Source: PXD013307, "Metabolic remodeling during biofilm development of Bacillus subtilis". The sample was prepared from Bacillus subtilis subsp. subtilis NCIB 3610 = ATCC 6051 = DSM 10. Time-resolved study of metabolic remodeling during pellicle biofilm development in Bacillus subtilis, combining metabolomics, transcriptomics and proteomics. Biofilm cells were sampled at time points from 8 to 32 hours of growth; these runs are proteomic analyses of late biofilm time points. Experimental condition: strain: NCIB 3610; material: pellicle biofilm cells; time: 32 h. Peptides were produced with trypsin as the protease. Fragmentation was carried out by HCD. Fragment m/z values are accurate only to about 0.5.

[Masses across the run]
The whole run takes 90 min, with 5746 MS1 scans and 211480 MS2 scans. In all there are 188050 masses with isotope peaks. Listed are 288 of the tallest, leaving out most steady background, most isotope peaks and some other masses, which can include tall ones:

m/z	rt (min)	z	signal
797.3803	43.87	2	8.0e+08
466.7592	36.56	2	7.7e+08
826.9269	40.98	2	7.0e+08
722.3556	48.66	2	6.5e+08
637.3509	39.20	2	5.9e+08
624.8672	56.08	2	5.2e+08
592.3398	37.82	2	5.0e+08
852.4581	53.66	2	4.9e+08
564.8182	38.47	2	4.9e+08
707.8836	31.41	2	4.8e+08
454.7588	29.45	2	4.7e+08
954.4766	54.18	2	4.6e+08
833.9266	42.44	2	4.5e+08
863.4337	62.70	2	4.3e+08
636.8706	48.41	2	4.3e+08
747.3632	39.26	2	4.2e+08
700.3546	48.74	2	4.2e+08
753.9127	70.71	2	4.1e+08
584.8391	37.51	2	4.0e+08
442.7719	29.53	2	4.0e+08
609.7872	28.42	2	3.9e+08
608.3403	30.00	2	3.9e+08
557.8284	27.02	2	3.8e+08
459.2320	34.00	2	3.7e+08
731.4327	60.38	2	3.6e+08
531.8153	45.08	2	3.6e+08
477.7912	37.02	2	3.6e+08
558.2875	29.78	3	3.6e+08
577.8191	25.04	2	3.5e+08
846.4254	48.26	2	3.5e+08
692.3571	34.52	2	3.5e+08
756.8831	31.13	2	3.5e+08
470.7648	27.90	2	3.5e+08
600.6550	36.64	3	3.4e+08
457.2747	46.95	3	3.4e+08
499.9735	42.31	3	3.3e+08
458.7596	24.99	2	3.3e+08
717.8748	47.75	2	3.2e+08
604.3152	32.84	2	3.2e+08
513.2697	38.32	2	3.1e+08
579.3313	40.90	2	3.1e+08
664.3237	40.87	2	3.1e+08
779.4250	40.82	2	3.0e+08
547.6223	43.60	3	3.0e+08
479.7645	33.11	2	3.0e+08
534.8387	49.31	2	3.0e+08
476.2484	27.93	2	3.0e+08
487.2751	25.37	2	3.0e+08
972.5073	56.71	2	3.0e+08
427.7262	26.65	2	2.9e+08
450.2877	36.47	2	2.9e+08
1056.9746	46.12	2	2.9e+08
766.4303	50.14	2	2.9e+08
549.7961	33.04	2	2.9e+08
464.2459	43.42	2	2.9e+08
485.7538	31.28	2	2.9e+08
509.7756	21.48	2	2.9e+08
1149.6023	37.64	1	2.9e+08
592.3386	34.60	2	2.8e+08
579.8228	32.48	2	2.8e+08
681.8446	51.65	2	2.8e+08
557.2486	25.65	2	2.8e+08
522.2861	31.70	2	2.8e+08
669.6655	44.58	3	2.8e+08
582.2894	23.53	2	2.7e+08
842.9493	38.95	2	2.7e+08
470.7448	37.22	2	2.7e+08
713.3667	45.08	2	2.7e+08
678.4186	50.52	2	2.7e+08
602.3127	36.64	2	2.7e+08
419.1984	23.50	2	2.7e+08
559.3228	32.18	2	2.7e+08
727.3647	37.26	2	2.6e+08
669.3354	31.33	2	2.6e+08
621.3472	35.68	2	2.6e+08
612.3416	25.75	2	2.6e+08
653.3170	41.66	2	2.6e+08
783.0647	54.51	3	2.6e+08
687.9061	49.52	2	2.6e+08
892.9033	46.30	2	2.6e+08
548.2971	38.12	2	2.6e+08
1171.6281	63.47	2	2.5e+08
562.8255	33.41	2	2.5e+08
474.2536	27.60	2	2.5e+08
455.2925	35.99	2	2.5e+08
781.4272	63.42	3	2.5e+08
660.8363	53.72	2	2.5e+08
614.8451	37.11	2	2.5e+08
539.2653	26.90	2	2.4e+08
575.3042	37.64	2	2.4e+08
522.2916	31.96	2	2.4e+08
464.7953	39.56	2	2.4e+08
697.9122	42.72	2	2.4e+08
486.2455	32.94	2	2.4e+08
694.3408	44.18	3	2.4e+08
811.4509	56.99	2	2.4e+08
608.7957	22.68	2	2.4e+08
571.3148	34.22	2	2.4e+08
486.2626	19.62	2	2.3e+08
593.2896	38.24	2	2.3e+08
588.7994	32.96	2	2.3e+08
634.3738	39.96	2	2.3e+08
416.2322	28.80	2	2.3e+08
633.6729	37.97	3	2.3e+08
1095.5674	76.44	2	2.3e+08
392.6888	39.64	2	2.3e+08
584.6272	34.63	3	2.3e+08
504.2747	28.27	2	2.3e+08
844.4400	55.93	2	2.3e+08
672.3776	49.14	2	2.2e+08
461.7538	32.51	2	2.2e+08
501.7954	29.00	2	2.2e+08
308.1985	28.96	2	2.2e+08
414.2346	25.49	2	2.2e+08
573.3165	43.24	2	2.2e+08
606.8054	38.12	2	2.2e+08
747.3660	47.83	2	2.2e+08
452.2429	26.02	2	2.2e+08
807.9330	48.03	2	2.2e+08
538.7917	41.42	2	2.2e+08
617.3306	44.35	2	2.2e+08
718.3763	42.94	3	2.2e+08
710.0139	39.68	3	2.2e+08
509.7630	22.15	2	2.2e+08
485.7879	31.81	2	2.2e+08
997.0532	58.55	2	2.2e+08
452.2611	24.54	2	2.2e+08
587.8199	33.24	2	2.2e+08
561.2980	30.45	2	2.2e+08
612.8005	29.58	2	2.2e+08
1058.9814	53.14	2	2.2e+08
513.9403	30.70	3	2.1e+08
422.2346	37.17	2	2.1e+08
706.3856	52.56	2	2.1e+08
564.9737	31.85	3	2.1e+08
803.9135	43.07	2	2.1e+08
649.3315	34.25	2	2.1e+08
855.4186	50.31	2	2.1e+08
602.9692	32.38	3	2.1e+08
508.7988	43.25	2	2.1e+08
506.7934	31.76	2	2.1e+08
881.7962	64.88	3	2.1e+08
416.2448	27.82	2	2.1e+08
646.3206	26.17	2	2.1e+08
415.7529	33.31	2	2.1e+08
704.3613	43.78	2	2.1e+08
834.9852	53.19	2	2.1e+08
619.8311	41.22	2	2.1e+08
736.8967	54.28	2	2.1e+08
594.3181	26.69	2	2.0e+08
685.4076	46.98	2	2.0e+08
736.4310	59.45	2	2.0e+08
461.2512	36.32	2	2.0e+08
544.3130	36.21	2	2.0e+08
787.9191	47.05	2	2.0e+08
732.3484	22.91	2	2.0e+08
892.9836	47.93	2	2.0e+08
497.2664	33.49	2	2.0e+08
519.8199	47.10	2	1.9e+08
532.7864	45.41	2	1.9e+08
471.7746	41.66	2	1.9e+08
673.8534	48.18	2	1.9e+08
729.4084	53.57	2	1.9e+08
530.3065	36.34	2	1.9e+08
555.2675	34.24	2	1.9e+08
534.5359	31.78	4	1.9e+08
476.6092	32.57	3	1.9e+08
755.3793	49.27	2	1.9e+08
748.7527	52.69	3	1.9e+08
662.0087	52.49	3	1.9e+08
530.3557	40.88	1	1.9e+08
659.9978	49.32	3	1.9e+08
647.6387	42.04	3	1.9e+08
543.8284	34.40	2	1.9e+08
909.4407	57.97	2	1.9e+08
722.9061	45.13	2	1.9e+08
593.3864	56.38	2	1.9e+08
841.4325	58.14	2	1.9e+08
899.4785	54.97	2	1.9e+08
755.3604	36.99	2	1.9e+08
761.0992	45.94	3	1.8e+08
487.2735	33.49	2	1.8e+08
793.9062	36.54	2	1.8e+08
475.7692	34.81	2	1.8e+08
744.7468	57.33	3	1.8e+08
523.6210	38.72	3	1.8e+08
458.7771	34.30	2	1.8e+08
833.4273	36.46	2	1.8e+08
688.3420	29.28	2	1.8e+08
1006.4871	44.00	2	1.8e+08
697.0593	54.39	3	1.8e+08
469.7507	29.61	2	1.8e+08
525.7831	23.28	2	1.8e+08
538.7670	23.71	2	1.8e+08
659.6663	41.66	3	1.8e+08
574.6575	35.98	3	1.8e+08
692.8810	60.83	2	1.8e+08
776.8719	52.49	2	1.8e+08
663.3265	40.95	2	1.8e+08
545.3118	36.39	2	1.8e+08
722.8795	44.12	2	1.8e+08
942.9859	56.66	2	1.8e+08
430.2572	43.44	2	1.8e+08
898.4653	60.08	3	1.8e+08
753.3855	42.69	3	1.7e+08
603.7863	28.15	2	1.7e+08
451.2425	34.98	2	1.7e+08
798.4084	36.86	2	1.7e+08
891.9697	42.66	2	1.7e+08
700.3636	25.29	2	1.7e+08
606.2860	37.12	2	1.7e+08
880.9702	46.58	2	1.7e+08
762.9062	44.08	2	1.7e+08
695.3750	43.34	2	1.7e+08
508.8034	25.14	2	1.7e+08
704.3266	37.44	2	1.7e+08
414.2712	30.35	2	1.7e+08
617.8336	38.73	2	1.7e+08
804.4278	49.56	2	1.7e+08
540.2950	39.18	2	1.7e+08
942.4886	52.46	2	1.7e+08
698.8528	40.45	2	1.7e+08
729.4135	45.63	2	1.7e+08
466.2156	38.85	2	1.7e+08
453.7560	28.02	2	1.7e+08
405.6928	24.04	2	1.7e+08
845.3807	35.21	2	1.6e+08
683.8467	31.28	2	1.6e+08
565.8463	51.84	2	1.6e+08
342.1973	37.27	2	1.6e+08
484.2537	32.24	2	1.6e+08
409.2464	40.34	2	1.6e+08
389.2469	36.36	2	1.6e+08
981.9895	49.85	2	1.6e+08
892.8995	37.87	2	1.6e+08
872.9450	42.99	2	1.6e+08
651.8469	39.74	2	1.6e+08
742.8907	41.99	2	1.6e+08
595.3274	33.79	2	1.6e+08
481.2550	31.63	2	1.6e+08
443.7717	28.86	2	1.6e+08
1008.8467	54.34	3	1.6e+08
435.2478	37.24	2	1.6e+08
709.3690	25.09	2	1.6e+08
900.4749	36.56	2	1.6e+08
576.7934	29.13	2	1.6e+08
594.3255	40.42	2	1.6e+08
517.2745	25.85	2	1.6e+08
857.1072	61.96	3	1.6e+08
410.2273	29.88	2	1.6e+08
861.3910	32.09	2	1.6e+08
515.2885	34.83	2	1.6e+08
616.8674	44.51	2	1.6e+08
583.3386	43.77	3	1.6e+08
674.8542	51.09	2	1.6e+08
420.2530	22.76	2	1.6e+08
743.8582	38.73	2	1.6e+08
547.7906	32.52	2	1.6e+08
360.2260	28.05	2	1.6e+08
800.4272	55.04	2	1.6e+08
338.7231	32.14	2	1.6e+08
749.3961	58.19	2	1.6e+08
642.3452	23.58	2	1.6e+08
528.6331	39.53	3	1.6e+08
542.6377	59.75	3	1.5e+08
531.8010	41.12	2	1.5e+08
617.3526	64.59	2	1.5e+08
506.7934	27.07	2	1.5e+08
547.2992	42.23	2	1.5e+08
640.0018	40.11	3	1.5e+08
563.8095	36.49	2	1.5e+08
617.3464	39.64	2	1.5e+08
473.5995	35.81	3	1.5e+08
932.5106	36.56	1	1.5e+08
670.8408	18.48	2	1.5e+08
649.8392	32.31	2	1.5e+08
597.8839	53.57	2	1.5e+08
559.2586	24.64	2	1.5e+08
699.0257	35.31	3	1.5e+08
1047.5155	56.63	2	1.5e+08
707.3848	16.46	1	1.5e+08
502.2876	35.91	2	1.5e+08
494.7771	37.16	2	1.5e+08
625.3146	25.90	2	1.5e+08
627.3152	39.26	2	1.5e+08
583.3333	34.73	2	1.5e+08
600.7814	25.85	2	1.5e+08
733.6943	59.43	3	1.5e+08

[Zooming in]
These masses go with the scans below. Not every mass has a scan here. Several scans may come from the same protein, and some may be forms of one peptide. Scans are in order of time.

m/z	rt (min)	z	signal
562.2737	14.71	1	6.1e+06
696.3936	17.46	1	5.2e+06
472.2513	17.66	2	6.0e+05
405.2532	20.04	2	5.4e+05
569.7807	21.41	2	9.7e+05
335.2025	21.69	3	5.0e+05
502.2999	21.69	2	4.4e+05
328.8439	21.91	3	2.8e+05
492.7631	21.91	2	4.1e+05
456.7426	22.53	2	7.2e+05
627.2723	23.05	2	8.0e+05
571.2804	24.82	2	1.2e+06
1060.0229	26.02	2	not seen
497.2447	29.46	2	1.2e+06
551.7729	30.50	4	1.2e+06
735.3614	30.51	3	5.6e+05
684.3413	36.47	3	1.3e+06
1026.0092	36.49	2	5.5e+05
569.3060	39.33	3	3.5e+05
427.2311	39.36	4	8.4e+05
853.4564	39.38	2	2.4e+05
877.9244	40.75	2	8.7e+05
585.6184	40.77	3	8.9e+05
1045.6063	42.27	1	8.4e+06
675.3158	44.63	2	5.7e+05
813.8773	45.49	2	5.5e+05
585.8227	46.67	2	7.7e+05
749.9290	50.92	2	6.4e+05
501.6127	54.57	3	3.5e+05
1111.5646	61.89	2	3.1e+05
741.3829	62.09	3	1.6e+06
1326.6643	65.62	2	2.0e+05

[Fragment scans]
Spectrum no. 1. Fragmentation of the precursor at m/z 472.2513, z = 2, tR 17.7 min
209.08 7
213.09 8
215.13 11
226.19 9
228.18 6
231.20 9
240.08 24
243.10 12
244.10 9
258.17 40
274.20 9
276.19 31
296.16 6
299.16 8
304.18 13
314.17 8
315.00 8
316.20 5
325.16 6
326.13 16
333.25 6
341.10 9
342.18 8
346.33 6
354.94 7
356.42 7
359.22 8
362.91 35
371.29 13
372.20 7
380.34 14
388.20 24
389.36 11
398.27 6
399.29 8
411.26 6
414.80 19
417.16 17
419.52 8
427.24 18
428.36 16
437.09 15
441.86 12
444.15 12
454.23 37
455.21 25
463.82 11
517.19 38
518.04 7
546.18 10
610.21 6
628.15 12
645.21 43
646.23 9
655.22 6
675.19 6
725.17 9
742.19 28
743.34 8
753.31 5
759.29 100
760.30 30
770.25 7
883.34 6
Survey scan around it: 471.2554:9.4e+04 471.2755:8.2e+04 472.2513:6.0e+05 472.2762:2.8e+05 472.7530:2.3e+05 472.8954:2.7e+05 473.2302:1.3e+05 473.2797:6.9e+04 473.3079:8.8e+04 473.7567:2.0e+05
Peaks accounted for:
m/z 274.20: y2
m/z 388.20: y3
m/z 517.19: y4
m/z 645.21: y5
m/z 759.29: y6
m/z 380.34: y6 2+
m/z 299.16: b3
m/z 427.24: b4
m/z 518.04: y4 isotope
m/z 646.23: y5 isotope
m/z 760.30: y6 isotope
Peptide: ALNQENVR
Match probability: 99%
Source protein: Glycerophosphodiester phosphodiesterase (glpQ, P37965)

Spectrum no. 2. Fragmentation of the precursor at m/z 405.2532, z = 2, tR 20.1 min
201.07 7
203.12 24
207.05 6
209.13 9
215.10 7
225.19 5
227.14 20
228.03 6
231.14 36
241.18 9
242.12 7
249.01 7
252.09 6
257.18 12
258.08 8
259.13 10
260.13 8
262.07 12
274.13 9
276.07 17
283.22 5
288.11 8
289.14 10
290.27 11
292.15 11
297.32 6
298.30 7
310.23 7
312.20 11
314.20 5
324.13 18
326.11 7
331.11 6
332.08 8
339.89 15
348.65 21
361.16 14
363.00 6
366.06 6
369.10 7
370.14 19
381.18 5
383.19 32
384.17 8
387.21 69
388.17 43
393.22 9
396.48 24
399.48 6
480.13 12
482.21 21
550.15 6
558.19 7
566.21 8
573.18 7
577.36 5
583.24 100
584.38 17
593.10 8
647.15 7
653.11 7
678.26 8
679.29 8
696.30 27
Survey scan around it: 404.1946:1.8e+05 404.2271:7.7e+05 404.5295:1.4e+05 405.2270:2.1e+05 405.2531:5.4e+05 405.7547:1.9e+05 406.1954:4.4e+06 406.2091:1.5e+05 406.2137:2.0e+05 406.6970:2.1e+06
Peaks accounted for:
m/z 312.20: y2
m/z 383.19: y3
m/z 482.21: y4
m/z 583.24: y5
m/z 292.15: y5 2+
m/z 696.30: y6
m/z 348.65: y6 2+
m/z 227.14: b2
m/z 566.21: y5-NH3
m/z 209.13: b2-H2O
m/z 310.23: b3-H2O
m/z 396.48: p-H2O 2+
m/z 384.17: y3 isotope
m/z 584.38: y5 isotope
Peptide: ILTVAHR
Match probability: 99%
Source protein: Glycerophosphodiester phosphodiesterase (glpQ, P37965)

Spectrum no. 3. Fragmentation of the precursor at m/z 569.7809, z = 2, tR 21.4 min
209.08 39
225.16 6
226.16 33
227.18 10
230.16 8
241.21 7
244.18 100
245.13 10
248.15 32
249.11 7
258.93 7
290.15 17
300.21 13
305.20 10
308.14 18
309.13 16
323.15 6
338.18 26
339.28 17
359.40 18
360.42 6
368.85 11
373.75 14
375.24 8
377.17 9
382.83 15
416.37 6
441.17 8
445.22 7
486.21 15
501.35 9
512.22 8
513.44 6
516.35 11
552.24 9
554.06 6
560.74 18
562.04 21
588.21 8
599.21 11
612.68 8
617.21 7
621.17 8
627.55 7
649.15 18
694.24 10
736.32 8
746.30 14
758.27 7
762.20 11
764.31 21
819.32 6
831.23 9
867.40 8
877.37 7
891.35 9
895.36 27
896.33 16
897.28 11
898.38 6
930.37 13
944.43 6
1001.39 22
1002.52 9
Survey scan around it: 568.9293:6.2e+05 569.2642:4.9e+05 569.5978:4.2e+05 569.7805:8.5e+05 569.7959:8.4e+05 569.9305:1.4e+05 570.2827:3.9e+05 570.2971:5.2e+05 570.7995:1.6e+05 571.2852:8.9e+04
Peaks accounted for:
m/z 248.15: y2
m/z 377.17: y3
m/z 930.37: y7
m/z 1001.39: y8
m/z 501.35: y8 2+
m/z 209.08: b2
m/z 323.15: b3
m/z 486.21: b4
m/z 649.15: b5
m/z 762.20: b6
m/z 891.35: b7
m/z 230.16: y2-H2O
m/z 621.17: a5
m/z 560.74: p-H2O 2+
m/z 1002.52: y8 isotope
Peptide: HANYYIETK
Match probability: 99%
Source protein: Glycerophosphodiester phosphodiesterase (glpQ, P37965)

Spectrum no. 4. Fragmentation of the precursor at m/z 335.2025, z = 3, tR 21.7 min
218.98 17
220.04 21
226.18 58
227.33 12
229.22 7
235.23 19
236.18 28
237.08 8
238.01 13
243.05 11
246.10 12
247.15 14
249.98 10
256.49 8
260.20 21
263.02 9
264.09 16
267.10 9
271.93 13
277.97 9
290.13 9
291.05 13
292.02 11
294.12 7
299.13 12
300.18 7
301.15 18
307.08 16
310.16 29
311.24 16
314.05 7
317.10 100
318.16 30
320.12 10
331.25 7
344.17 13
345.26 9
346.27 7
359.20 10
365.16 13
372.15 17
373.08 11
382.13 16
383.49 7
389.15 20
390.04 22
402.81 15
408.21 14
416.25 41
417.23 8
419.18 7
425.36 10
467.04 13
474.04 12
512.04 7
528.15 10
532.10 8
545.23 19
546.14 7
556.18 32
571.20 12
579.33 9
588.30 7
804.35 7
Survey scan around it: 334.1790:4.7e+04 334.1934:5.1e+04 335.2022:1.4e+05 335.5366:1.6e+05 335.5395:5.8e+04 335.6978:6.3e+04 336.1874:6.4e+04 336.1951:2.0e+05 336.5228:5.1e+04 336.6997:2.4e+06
Peaks accounted for:
m/z 260.20: y2
m/z 317.10: y3
m/z 416.25: y4
m/z 579.33: y5
m/z 290.13: y5 2+
m/z 804.35: y7
m/z 402.81: y7 2+
m/z 467.04: y8 2+
m/z 425.36: b4
m/z 588.30: b5
m/z 344.17: b6 2+
m/z 299.13: y3-H2O
m/z 417.23: y4 isotope
Peptide: AKPQYVGLK
Match probability: 99%
Source protein: Glycerophosphodiester phosphodiesterase (glpQ, P37965)

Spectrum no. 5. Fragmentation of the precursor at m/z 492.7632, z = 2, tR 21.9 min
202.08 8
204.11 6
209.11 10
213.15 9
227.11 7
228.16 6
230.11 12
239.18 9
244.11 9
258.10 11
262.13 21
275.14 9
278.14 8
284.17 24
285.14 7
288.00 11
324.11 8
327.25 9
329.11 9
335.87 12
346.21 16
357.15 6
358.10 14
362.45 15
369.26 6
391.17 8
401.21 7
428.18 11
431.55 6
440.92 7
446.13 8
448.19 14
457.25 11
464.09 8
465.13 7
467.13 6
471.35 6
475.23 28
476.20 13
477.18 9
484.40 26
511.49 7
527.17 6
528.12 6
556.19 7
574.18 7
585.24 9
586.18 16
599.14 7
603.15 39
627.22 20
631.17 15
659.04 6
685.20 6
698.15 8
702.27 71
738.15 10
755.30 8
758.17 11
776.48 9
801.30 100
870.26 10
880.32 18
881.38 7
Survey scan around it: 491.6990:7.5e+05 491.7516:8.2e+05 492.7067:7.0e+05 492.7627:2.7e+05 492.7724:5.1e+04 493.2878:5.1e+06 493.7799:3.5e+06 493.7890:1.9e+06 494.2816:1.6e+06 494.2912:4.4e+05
Peaks accounted for:
m/z 391.17: y3
m/z 528.12: y4
m/z 758.17: y6
m/z 227.11: b2
m/z 457.25: b4
m/z 258.10: y2-H2O
m/z 209.11: b2-H2O
Peptide: LIVMHDEK
Match probability: 90%
Source protein: Glycerophosphodiester phosphodiesterase (glpQ, P37965)

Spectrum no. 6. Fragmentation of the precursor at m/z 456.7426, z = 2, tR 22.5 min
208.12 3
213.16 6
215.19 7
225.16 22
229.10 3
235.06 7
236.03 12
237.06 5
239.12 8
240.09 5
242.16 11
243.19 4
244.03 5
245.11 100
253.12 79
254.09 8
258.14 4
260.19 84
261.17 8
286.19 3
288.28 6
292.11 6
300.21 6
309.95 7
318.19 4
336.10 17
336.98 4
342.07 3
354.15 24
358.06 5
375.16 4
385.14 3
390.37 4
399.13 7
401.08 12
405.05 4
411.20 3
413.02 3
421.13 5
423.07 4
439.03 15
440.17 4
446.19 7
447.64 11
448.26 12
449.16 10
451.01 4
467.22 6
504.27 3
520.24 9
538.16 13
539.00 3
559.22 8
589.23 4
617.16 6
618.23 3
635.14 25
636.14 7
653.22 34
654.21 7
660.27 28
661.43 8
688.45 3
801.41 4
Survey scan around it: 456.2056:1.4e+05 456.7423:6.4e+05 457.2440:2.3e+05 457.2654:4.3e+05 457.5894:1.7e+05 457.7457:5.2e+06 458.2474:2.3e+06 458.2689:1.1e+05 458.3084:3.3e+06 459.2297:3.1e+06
Peaks accounted for:
m/z 260.19: y2
m/z 375.16: y3
m/z 446.19: y4
m/z 559.22: y5
m/z 660.27: y6
m/z 253.12: b2
m/z 354.15: b3
m/z 467.22: b4
m/z 538.16: b5
m/z 653.22: b6
m/z 242.16: y2-H2O
m/z 235.06: b2-H2O
m/z 336.10: b3-H2O
m/z 520.24: b5-H2O
m/z 635.14: b6-H2O
m/z 225.16: a2
m/z 447.64: p-H2O 2+
m/z 539.00: b5 isotope
m/z 636.14: b6-H2O isotope
m/z 654.21: b6 isotope
m/z 661.43: y6 isotope
Peptide: DHTLADIK
Match probability: 99%
Source protein: Glycerophosphodiester phosphodiesterase (glpQ, P37965)

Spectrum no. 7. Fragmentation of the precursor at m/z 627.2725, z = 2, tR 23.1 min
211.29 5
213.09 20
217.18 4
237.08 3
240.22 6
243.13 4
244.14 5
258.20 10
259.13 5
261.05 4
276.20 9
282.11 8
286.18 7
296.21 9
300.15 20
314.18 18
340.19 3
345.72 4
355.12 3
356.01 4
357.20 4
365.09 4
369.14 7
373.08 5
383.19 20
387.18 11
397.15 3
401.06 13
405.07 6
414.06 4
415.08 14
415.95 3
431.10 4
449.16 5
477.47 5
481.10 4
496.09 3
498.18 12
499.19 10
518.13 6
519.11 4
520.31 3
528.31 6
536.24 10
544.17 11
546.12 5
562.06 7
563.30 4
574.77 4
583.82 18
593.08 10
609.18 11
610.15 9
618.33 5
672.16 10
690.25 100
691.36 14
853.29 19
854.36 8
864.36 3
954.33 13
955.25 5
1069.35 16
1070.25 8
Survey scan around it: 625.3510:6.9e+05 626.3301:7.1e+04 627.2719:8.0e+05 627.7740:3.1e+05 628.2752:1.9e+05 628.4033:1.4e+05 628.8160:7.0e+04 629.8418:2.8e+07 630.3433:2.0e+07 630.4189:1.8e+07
Peaks accounted for:
m/z 276.20: y2
m/z 405.07: y3
m/z 536.24: y4
m/z 593.08: y5
m/z 690.25: y6
m/z 345.72: y6 2+
m/z 853.29: y7
m/z 954.33: y8
m/z 1069.35: y9
m/z 583.82: y10 2+
m/z 300.15: b3
m/z 401.06: b4
m/z 387.18: y3-H2O
m/z 518.13: y4-H2O
m/z 672.16: y6-H2O
m/z 282.11: b3-H2O
m/z 383.19: b4-H2O
m/z 546.12: b5-H2O
m/z 373.08: a4
m/z 618.33: p-H2O 2+
m/z 691.36: y6 isotope
m/z 854.36: y7 isotope
m/z 955.25: y8 isotope
m/z 1070.25: y9 isotope
Peptide: SPDTYPGMEEK
Match probability: 99%
Source protein: Glycerophosphodiester phosphodiesterase (glpQ, P37965)

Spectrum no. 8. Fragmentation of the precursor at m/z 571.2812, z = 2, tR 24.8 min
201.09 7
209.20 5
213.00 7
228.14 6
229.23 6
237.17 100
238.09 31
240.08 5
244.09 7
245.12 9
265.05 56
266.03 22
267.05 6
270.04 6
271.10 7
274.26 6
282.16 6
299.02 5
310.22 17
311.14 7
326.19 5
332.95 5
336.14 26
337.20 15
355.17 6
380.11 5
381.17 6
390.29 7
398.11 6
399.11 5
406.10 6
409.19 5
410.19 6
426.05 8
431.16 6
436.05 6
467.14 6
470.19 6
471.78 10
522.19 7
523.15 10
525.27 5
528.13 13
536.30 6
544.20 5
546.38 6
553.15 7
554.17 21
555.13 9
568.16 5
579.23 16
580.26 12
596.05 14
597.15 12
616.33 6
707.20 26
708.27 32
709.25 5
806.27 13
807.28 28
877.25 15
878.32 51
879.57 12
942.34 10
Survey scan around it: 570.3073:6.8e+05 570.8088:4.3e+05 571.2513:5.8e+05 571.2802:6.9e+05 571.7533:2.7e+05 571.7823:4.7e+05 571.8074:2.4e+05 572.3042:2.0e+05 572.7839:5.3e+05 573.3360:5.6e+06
Peaks accounted for:
m/z 310.22: y2
m/z 522.19: y4
m/z 579.23: y5
m/z 707.20: y7
m/z 806.27: y8
m/z 877.25: y9
m/z 265.05: b2
m/z 336.14: b3
m/z 237.17: a2
Peptide: TYAVGAGPDYK
Match probability: 99%
Source protein: Glycerophosphodiester phosphodiesterase (glpQ, P37965)

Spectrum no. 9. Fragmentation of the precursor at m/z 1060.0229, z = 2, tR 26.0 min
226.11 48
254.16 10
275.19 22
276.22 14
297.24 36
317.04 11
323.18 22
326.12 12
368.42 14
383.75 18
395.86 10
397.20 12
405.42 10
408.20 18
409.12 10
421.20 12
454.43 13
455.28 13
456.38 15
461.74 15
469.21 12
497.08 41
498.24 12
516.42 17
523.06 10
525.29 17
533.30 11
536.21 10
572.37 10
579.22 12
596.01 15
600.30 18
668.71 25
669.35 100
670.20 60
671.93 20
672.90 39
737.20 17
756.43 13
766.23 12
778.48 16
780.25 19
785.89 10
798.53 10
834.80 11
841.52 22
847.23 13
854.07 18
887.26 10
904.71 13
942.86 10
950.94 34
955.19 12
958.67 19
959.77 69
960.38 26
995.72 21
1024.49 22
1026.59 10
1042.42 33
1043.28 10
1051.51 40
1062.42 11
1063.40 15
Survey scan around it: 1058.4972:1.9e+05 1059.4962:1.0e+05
Peaks accounted for: no assignments
Peptide: not identified

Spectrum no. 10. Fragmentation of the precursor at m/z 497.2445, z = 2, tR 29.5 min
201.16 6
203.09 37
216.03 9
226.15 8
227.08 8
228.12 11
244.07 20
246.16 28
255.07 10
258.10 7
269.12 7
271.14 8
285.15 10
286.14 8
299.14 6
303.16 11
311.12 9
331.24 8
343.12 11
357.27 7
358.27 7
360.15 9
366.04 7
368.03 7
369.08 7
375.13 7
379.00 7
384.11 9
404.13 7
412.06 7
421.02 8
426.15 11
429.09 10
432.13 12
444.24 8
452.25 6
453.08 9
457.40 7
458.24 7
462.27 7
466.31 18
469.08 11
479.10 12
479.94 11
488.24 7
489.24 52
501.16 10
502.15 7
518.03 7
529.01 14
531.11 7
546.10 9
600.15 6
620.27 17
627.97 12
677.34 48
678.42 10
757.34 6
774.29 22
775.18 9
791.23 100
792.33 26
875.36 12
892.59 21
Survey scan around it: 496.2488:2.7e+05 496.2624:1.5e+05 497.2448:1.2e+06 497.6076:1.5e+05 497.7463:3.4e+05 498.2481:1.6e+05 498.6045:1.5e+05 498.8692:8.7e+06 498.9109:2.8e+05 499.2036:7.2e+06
Peaks accounted for:
m/z 246.16: y2
m/z 432.13: y3
m/z 489.24: y4
m/z 620.27: y5
m/z 677.34: y6
m/z 791.23: y7
m/z 203.09: b2
m/z 228.12: y2-H2O
m/z 774.29: y7-NH3
m/z 875.36: y8-NH3
m/z 299.14: b3-H2O
m/z 678.42: y6 isotope
m/z 775.18: y7-NH3 isotope
m/z 792.33: y7 isotope
Peptide: TTNGMGWVK
Match probability: 99%
Source protein: Glycerophosphodiester phosphodiesterase (glpQ, P37965)

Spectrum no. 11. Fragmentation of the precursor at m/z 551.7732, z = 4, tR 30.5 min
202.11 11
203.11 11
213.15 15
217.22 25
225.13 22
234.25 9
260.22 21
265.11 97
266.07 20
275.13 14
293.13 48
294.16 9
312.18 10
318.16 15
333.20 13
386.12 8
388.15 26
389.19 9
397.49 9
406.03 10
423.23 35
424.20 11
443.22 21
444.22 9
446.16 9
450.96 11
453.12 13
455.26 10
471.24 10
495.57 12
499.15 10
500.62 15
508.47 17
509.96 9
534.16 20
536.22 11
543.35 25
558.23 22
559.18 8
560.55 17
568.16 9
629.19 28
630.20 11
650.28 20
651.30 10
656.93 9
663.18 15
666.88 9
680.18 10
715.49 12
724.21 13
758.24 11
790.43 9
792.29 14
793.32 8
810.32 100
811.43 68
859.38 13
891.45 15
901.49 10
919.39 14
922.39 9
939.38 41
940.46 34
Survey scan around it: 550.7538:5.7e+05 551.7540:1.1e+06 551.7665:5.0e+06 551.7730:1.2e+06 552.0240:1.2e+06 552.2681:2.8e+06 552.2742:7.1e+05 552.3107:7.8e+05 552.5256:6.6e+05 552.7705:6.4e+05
Peaks accounted for:
m/z 312.18: y2
m/z 443.22: y3
m/z 558.23: y4
m/z 629.19: y5
m/z 758.24: y6
m/z 543.35: y9 2+
m/z 792.29: y13 2+
m/z 225.13: b2
m/z 509.96: b9 2+
m/z 724.21: b13 2+ or y12 2+
m/z 559.18: y4 isotope
m/z 630.20: y5 isotope
Peptide: SHGLLLHPYTVNNEADMHR
Match probability: 99%
Source protein: Glycerophosphodiester phosphodiesterase (glpQ, P37965)

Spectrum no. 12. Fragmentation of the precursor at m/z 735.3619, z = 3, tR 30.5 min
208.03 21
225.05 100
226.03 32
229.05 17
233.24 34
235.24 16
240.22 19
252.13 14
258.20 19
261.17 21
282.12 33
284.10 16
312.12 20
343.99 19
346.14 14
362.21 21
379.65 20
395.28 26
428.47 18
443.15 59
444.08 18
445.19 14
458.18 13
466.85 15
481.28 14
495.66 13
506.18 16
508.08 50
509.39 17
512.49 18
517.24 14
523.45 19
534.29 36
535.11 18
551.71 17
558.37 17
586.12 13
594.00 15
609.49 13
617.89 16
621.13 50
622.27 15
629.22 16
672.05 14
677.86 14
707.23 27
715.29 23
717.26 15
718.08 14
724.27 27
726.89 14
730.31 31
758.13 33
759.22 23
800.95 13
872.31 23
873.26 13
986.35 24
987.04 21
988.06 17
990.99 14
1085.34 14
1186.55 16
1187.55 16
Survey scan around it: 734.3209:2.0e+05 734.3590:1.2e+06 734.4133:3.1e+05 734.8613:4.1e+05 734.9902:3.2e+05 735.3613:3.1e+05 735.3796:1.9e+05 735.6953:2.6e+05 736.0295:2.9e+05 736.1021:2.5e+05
Same neutral mass as scan 11, at another charge and at about the same time. Recurring here: scan 11's b2, y2, y3, y4, y5 and y6.
Peaks accounted for:
m/z 312.12: y2
m/z 443.15: y3
m/z 558.37: y4
m/z 629.22: y5
m/z 758.13: y6
m/z 872.31: y7
m/z 986.35: y8
m/z 1085.34: y9
m/z 1186.55: y10
m/z 594.00: y10 2+
m/z 225.05: b2
m/z 282.12: b3
m/z 395.28: b4
m/z 508.08: b5
m/z 621.13: b6
m/z 428.47: b8 2+
m/z 534.29: y9-H2O 2+
m/z 379.65: b7 2+ or y6 2+
m/z 724.27: b13 2+ or y12 2+
m/z 444.08: y3 isotope
m/z 622.27: b6 isotope
m/z 873.26: y7 isotope
Peptide: SHGLLLHPYTVNNEADMHR
Match probability: 99%
Source protein: Glycerophosphodiester phosphodiesterase (glpQ, P37965)

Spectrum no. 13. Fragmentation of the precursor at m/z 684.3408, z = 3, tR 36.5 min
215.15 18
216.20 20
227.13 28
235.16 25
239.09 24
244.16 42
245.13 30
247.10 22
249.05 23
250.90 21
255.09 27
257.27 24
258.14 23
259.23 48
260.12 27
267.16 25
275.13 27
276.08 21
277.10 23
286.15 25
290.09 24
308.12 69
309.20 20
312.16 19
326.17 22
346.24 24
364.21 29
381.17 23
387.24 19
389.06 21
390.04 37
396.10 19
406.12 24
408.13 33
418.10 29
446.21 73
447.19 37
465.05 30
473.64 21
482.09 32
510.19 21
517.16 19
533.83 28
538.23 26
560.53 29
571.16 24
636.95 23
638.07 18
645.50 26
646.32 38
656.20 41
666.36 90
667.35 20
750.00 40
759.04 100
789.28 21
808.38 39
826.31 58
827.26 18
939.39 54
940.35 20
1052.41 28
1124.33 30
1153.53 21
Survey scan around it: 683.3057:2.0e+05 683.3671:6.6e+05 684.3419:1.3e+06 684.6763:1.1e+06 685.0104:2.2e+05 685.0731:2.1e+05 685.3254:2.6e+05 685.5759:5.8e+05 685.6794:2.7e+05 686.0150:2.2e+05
Peaks accounted for:
m/z 275.13: y2
m/z 346.24: y3
m/z 826.31: y7
m/z 939.39: y8
m/z 1052.41: y9
m/z 1153.53: y10
m/z 646.32: y11 2+
m/z 759.04: y13 2+
m/z 808.38: y14 2+
m/z 216.20: b3
m/z 255.09: b4-H2O
m/z 418.10: b5-H2O
m/z 517.16: b6-H2O
m/z 827.26: y7 isotope
m/z 940.35: y8 isotope
Peptide: GASGYVPEHTILSYETAQK
Match probability: 99%
Source protein: Glycerophosphodiester phosphodiesterase (glpQ, P37965)

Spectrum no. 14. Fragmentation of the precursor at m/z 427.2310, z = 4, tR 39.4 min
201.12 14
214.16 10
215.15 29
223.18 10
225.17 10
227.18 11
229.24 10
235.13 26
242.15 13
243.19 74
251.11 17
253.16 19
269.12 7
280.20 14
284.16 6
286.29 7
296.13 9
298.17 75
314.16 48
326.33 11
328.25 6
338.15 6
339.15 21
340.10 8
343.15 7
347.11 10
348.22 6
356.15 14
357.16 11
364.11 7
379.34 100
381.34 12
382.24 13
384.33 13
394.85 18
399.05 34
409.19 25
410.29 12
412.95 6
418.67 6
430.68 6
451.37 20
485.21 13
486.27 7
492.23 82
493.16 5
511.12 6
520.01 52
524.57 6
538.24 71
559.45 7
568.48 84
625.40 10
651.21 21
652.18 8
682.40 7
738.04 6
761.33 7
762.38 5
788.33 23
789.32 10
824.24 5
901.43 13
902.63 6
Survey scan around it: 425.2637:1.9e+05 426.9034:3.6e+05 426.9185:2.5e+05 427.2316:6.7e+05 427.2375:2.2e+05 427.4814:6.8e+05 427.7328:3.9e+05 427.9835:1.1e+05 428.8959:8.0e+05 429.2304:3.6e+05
Peaks accounted for:
m/z 338.15: y2
m/z 409.19: y3
m/z 538.24: y4
m/z 651.21: y5
m/z 326.33: y5 2+
m/z 788.33: y6
m/z 901.43: y7
m/z 520.01: y8 2+
m/z 568.48: y9 2+
m/z 379.34: y9 3+
m/z 682.40: y11 2+
m/z 215.15: b2
m/z 343.15: b3
m/z 394.85: y6 2+ or b7-NH3 2+
m/z 652.18: y5 isotope
m/z 789.32: y6 isotope
Peptide: TLQLDPHLHIEAYR
Match probability: 99%
Source protein: Uncharacterized HTH-type transcriptional regulator YbfI (ybfI, O31449)

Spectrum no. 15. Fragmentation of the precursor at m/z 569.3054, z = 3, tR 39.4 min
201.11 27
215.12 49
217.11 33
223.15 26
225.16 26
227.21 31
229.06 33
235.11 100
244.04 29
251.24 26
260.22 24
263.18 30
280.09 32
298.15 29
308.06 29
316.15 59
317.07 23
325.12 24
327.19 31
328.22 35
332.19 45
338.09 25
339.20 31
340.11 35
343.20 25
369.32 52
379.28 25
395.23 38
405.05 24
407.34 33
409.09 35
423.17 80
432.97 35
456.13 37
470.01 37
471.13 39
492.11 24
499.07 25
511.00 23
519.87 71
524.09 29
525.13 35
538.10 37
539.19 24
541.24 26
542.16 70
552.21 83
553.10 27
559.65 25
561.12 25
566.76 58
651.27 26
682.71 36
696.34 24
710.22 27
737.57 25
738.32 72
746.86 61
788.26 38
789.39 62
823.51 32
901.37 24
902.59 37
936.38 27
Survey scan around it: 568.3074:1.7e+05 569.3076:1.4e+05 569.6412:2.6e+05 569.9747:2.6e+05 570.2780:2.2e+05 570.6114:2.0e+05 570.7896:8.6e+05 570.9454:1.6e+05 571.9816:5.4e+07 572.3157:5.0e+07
The same neutral mass as scan 14, at another charge and at about the same time. Shared peaks include scan 14's y3, y4, y5, y6, y7, y8 2+, y9 3+ and y11 2+.
Peaks accounted for:
m/z 338.09: y2
m/z 409.09: y3
m/z 538.10: y4
m/z 651.27: y5
m/z 788.26: y6
m/z 901.37: y7
m/z 519.87: y8 2+
m/z 379.28: y9 3+
m/z 682.71: y11 2+
m/z 746.86: y12 2+
m/z 215.12: b2
m/z 343.20: b3
m/z 456.13: b4
m/z 325.12: b3-H2O
Peptide: TLQLDPHLHIEAYR
Match probability: 99%
Source protein: Uncharacterized HTH-type transcriptional regulator YbfI (ybfI, O31449)

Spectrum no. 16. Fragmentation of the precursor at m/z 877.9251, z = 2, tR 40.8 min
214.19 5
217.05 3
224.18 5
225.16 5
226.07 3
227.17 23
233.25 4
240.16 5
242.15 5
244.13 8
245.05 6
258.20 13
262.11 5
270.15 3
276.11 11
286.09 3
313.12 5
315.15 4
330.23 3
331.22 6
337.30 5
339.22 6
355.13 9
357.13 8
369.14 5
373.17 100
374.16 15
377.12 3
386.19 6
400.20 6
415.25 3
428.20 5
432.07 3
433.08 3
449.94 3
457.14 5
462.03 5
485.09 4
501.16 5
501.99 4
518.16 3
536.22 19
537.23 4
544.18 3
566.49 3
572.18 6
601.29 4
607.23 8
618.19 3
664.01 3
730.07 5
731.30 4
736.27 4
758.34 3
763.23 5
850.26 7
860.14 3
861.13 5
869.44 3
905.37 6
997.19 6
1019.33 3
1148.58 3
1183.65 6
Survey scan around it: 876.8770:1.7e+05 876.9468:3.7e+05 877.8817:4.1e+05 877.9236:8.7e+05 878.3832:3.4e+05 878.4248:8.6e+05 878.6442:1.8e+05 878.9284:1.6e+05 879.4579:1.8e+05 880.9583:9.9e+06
Peaks accounted for:
m/z 276.11: y2
m/z 373.17: y3
m/z 536.22: y4
m/z 607.23: y5
m/z 736.27: y6
m/z 850.26: y7
m/z 242.15: b2
m/z 357.13: b3
m/z 428.20: b4
m/z 572.18: b6
m/z 758.34: b7
m/z 905.37: b8
m/z 1019.33: b9
m/z 1148.58: b10
m/z 258.20: y2-H2O
m/z 355.13: y3-H2O
m/z 518.16: y4-H2O
m/z 224.18: b2-H2O
m/z 339.22: b3-H2O
m/z 214.19: a2
m/z 400.20: a4
m/z 457.14: a5
m/z 544.18: a6
m/z 374.16: y3 isotope
m/z 537.23: y4 isotope
Peptide: KLDAGSWFNEAYPEK
Match probability: 99%
Source protein: Glycerophosphodiester phosphodiesterase (glpQ, P37965)

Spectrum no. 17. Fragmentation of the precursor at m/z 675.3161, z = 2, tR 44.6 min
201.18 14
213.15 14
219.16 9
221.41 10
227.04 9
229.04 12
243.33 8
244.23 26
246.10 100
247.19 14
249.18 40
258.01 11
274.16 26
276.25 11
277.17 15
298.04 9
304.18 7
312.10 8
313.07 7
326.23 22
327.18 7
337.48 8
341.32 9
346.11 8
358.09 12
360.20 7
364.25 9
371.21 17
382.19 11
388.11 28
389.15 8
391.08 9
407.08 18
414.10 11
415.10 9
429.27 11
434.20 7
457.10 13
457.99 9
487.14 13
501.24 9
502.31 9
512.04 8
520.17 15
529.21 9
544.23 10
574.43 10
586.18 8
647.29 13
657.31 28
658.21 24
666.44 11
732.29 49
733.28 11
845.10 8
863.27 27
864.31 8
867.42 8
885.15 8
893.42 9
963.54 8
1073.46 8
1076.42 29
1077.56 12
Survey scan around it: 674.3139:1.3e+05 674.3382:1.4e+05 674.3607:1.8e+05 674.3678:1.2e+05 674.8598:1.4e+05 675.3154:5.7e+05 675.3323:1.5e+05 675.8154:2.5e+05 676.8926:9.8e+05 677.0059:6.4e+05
Peaks accounted for:
m/z 407.08: y3
m/z 520.17: y4
m/z 732.29: y6
m/z 863.27: y7
m/z 1076.42: y9
m/z 274.16: b2
m/z 388.11: b3
m/z 487.14: b4
m/z 258.01: y2-H2O
m/z 246.10: a2
m/z 360.20: a3
m/z 666.44: p-H2O 2+
m/z 733.28: y6 isotope
m/z 864.31: y7 isotope
m/z 1077.56: y9 isotope
Peptide: C(+57.02)INVMPDIMEK
Match probability: 99%
Source protein: Uncharacterized HTH-type transcriptional regulator YbfI (ybfI, O31449)

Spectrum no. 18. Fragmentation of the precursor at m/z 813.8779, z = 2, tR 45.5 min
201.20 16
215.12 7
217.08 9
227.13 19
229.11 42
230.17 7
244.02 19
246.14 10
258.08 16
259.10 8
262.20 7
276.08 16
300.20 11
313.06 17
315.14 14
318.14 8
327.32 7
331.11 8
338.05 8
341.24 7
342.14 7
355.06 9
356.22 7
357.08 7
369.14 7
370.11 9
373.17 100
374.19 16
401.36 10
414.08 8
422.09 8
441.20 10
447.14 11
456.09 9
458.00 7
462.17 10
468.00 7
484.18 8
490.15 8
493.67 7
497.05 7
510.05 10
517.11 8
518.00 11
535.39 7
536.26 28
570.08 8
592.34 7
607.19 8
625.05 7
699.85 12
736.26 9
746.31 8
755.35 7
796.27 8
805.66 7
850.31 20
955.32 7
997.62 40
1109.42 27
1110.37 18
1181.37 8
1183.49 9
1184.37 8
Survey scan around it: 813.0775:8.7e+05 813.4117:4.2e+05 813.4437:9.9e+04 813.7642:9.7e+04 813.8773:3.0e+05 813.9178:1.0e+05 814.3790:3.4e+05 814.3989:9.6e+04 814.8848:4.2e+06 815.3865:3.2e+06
Against scan 16, the neutral mass is about 128.09 Da lighter. Shared peaks include scan 16's y2, y3, y4, y5, y6 and y7. Moved by the same mass: that scan's b3 to 229.11 (b2 here), b4 to 300.20 (b3 here).
Peaks accounted for:
m/z 276.08: y2
m/z 373.17: y3
m/z 536.26: y4
m/z 607.19: y5
m/z 736.26: y6
m/z 850.31: y7
m/z 997.62: y8
m/z 1183.49: y9
m/z 592.34: y9 2+
m/z 699.85: y12 2+
m/z 229.11: b2
m/z 300.20: b3
m/z 258.08: y2-H2O
m/z 201.20: a2
m/z 374.19: y3 isotope
m/z 1184.37: y9 isotope
Peptide: LDAGSWFNEAYPEK
Match probability: 99%
Source protein: Glycerophosphodiester phosphodiesterase (glpQ, P37965)

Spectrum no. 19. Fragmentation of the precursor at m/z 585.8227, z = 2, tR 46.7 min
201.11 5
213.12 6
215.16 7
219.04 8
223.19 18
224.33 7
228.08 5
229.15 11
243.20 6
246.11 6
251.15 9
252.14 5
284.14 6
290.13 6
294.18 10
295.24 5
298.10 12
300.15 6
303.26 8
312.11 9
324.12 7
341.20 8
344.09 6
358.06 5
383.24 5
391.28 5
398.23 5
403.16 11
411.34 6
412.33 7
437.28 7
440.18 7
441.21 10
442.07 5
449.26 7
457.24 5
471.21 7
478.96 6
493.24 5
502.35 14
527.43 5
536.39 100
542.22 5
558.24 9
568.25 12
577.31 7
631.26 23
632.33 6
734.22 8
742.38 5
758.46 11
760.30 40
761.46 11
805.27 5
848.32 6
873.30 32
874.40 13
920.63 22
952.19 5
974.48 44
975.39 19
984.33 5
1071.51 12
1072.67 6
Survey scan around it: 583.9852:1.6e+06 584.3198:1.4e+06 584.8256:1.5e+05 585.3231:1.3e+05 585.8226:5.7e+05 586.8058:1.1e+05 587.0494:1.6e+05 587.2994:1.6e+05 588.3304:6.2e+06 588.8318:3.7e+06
Peaks accounted for:
m/z 290.13: y2
m/z 403.16: y3
m/z 502.35: y4
m/z 631.26: y5
m/z 760.30: y6
m/z 873.30: y7
m/z 437.28: y7 2+
m/z 974.48: y8
m/z 1071.51: y9
m/z 536.39: y9 2+
m/z 298.10: b3
m/z 411.34: b4
m/z 742.38: y6-H2O
m/z 383.24: a4
m/z 632.33: y5 isotope
m/z 761.46: y6 isotope
m/z 874.40: y7 isotope
m/z 975.39: y8 isotope
m/z 1072.67: y9 isotope
Peptide: VPTLEEVLDR
Match probability: 99%
Source protein: Glycerophosphodiester phosphodiesterase (glpQ, P37965)

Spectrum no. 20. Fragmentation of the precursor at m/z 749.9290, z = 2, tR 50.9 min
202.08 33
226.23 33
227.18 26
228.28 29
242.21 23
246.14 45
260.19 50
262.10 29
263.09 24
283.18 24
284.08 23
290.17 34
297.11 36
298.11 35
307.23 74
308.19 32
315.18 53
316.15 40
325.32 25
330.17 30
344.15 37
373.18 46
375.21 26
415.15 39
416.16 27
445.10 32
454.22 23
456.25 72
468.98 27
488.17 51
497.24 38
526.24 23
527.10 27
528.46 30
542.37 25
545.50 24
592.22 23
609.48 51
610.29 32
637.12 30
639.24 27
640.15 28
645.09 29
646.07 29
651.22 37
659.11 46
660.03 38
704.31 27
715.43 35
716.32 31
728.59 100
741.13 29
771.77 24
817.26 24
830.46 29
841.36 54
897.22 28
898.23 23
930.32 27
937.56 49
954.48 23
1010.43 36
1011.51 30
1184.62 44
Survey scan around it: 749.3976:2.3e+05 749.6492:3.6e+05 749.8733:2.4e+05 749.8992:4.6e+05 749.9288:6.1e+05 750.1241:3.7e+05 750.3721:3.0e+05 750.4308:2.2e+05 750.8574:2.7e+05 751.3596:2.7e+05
Peaks accounted for:
m/z 260.19: y2
m/z 488.17: y4
m/z 330.17: b3
m/z 445.10: b4
m/z 659.11: b6
m/z 242.21: y2-H2O
m/z 741.13: p-H2O 2+
Peptide: NKSDLTPAAIEVLK
Match probability: 90%
Source protein: Phage protein (B4122_3250, A0AAP1E2V4)

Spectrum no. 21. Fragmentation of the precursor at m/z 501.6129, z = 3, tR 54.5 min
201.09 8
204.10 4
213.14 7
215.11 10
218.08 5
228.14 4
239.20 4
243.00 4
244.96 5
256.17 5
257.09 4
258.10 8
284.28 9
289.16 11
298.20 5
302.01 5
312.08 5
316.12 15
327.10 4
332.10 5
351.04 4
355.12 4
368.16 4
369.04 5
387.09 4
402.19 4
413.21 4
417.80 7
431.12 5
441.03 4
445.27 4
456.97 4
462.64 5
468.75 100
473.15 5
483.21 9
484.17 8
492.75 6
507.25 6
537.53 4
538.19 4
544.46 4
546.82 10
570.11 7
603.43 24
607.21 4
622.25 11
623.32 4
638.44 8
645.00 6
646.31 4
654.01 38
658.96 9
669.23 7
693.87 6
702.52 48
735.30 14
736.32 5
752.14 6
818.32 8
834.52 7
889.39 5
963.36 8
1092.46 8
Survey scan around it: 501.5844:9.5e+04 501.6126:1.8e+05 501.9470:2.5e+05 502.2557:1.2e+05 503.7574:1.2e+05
Against scan 19, the neutral mass is about 332.19 Da heavier. Recurring here: scan 19's b3. Moved by the same mass: scan 19's y2 to 622.25 (y5 here), y3 to 735.30 (y6 here), y4 to 834.52 (y7 here), y5 to 963.36 (y8 here), y6 to 1092.46 (y9 here).
Peaks accounted for:
m/z 204.10: y2
m/z 351.04: y3
m/z 507.25: y4
m/z 622.25: y5
m/z 735.30: y6
m/z 368.16: y6 2+
m/z 834.52: y7
m/z 417.80: y7 2+
m/z 963.36: y8
m/z 1092.46: y9
m/z 546.82: y9 2+
m/z 603.43: y10 2+
m/z 654.01: y11 2+
m/z 702.52: y12 2+
m/z 468.75: y12 3+
m/z 298.20: b3
m/z 669.23: b6
m/z 623.32: y5 isotope
m/z 736.32: y6 isotope
Peptide: VPTLEEVLDRFGK
Match probability: 99%
Source protein: Glycerophosphodiester phosphodiesterase (glpQ, P37965)

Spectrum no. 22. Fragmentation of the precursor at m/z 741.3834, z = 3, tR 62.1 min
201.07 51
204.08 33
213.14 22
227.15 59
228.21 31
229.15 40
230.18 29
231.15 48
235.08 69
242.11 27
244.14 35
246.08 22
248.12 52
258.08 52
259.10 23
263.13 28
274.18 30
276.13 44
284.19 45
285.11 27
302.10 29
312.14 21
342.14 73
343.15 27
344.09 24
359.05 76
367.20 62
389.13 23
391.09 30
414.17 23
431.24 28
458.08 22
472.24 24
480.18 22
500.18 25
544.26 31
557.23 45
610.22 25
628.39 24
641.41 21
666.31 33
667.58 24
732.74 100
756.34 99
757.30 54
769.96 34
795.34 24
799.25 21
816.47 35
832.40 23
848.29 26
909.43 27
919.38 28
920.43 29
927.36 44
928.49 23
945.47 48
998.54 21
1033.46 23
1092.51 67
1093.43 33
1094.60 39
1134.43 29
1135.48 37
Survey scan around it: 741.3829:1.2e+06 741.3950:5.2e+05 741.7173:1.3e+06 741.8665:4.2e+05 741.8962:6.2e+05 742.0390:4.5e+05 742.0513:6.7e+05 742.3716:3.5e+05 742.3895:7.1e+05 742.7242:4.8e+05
Peaks accounted for:
m/z 284.19: y2
m/z 431.24: y3
m/z 544.26: y4
m/z 756.34: y6
m/z 919.38: y7
m/z 1033.46: y8
m/z 1134.43: y9
m/z 641.41: y10 2+
m/z 480.18: y12 3+
m/z 769.96: y13 2+
m/z 848.29: y15 2+
m/z 998.54: y17 2+
m/z 227.15: b2
m/z 342.14: b3
m/z 414.17: y3-NH3
m/z 666.31: y17 3+ or b6-H2O
m/z 757.30: y6 isotope
Peptide: LLDWGVTGVFTNYPDLFHK
Match probability: 99%
Source protein: Glycerophosphodiester phosphodiesterase (glpQ, P37965)

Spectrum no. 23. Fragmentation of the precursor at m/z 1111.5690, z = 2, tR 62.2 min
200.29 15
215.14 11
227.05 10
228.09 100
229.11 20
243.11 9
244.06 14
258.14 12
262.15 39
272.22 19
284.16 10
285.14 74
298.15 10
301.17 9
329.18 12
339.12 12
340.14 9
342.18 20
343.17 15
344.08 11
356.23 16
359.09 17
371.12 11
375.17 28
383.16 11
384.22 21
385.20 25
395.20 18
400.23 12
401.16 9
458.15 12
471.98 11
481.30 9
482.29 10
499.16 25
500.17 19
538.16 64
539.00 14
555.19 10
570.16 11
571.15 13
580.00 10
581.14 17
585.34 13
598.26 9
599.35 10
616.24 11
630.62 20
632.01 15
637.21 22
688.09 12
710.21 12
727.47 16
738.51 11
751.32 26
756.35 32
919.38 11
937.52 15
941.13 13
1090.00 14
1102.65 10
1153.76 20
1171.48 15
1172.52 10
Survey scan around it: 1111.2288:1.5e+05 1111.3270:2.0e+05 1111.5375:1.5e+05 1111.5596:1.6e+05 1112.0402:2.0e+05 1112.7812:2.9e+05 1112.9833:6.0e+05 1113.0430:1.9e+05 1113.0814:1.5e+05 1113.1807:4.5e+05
Same neutral mass as scan 22, at another charge and at about the same time. Recurring here: that scan's b2, b3, y2, y6 and y7.
Peaks accounted for:
m/z 284.16: y2
m/z 756.35: y6
m/z 919.38: y7
m/z 941.13: y16 2+
m/z 227.05: b2
m/z 342.18: b3
m/z 585.34: b5
m/z 1102.65: p-H2O 2+
Peptide: LLDWGVTGVFTNYPDLFHK
Match probability: 90%
Source protein: Glycerophosphodiester phosphodiesterase (glpQ, P37965)

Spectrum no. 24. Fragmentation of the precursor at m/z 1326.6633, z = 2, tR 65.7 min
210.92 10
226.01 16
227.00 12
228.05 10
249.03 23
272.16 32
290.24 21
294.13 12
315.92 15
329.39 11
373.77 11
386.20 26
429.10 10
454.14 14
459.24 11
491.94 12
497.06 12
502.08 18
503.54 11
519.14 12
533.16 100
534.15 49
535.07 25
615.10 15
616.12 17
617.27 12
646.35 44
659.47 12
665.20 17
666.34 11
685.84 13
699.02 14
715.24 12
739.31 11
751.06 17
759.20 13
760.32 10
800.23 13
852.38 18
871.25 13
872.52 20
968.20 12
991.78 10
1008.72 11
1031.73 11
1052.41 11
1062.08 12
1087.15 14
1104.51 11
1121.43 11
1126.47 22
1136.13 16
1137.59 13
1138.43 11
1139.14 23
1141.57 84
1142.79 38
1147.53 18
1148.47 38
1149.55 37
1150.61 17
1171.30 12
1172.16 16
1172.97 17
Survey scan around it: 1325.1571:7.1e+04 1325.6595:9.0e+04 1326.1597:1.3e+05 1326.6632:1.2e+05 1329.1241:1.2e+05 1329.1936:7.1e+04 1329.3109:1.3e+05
Peaks accounted for:
m/z 272.16: y2
m/z 386.20: y3
m/z 533.16: y4
m/z 646.35: y5
m/z 872.52: y7
m/z 1141.57: y10
Peptide: YLAC(+57.02)QDQEYIINPGDLLLFNPR
Match probability: 90%
Source protein: Uncharacterized HTH-type transcriptional regulator YbfI (ybfI, O31449)

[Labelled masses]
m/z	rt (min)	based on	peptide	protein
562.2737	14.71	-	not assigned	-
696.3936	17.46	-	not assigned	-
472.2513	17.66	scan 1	ALNQENVR	glpQ
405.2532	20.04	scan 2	ILTVAHR	glpQ
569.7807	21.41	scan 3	HANYYIETK	glpQ
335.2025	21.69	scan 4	AKPQYVGLK	glpQ
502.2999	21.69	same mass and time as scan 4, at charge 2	AKPQYVGLK	glpQ
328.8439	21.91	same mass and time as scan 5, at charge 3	LIVMHDEK	glpQ
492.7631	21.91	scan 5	LIVMHDEK	glpQ
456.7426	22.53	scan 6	DHTLADIK	glpQ
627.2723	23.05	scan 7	SPDTYPGMEEK	glpQ
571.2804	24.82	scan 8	TYAVGAGPDYK	glpQ
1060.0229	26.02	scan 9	not assigned	-
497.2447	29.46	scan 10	TTNGMGWVK	glpQ
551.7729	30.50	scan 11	SHGLLLHPYTVNNEADMHR	glpQ
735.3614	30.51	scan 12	SHGLLLHPYTVNNEADMHR	glpQ
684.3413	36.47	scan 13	GASGYVPEHTILSYETAQK	glpQ
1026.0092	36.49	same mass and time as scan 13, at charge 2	GASGYVPEHTILSYETAQK	glpQ
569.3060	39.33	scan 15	TLQLDPHLHIEAYR	ybfI
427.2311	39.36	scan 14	TLQLDPHLHIEAYR	ybfI
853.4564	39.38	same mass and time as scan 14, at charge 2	TLQLDPHLHIEAYR	ybfI
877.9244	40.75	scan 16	KLDAGSWFNEAYPEK	glpQ
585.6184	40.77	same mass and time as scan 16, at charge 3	KLDAGSWFNEAYPEK	glpQ
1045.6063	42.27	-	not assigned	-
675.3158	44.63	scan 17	C(+57.02)INVMPDIMEK	ybfI
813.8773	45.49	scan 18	LDAGSWFNEAYPEK	glpQ
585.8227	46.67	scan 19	VPTLEEVLDR	glpQ
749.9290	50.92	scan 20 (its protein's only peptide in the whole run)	NKSDLTPAAIEVLK	Phage protein (A0AAP1E2V4) (rests on one peptide)
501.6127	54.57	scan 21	VPTLEEVLDRFGK	glpQ
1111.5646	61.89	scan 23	LLDWGVTGVFTNYPDLFHK	glpQ
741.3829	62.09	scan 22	LLDWGVTGVFTNYPDLFHK	glpQ
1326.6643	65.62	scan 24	YLAC(+57.02)QDQEYIINPGDLLLFNPR	ybfI

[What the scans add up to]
- Scans 1, 2, 3, 4, 5, 6, 7, 8, 10, 11, 12, 13, 16, 18, 19, 21, 22 and 23: 16 peptides of Glycerophosphodiester phosphodiesterase (glpQ, P37965). These scans cover residues 38-63, 81-88, 92-165, 229-247 and 251-288 of its 293 residues.
- Scans 14, 15, 17 and 24: 3 peptides of Uncharacterized HTH-type transcriptional regulator YbfI (ybfI, O31449). These scans cover residues 7-20, 47-68 and 85-95 of its 275 residues.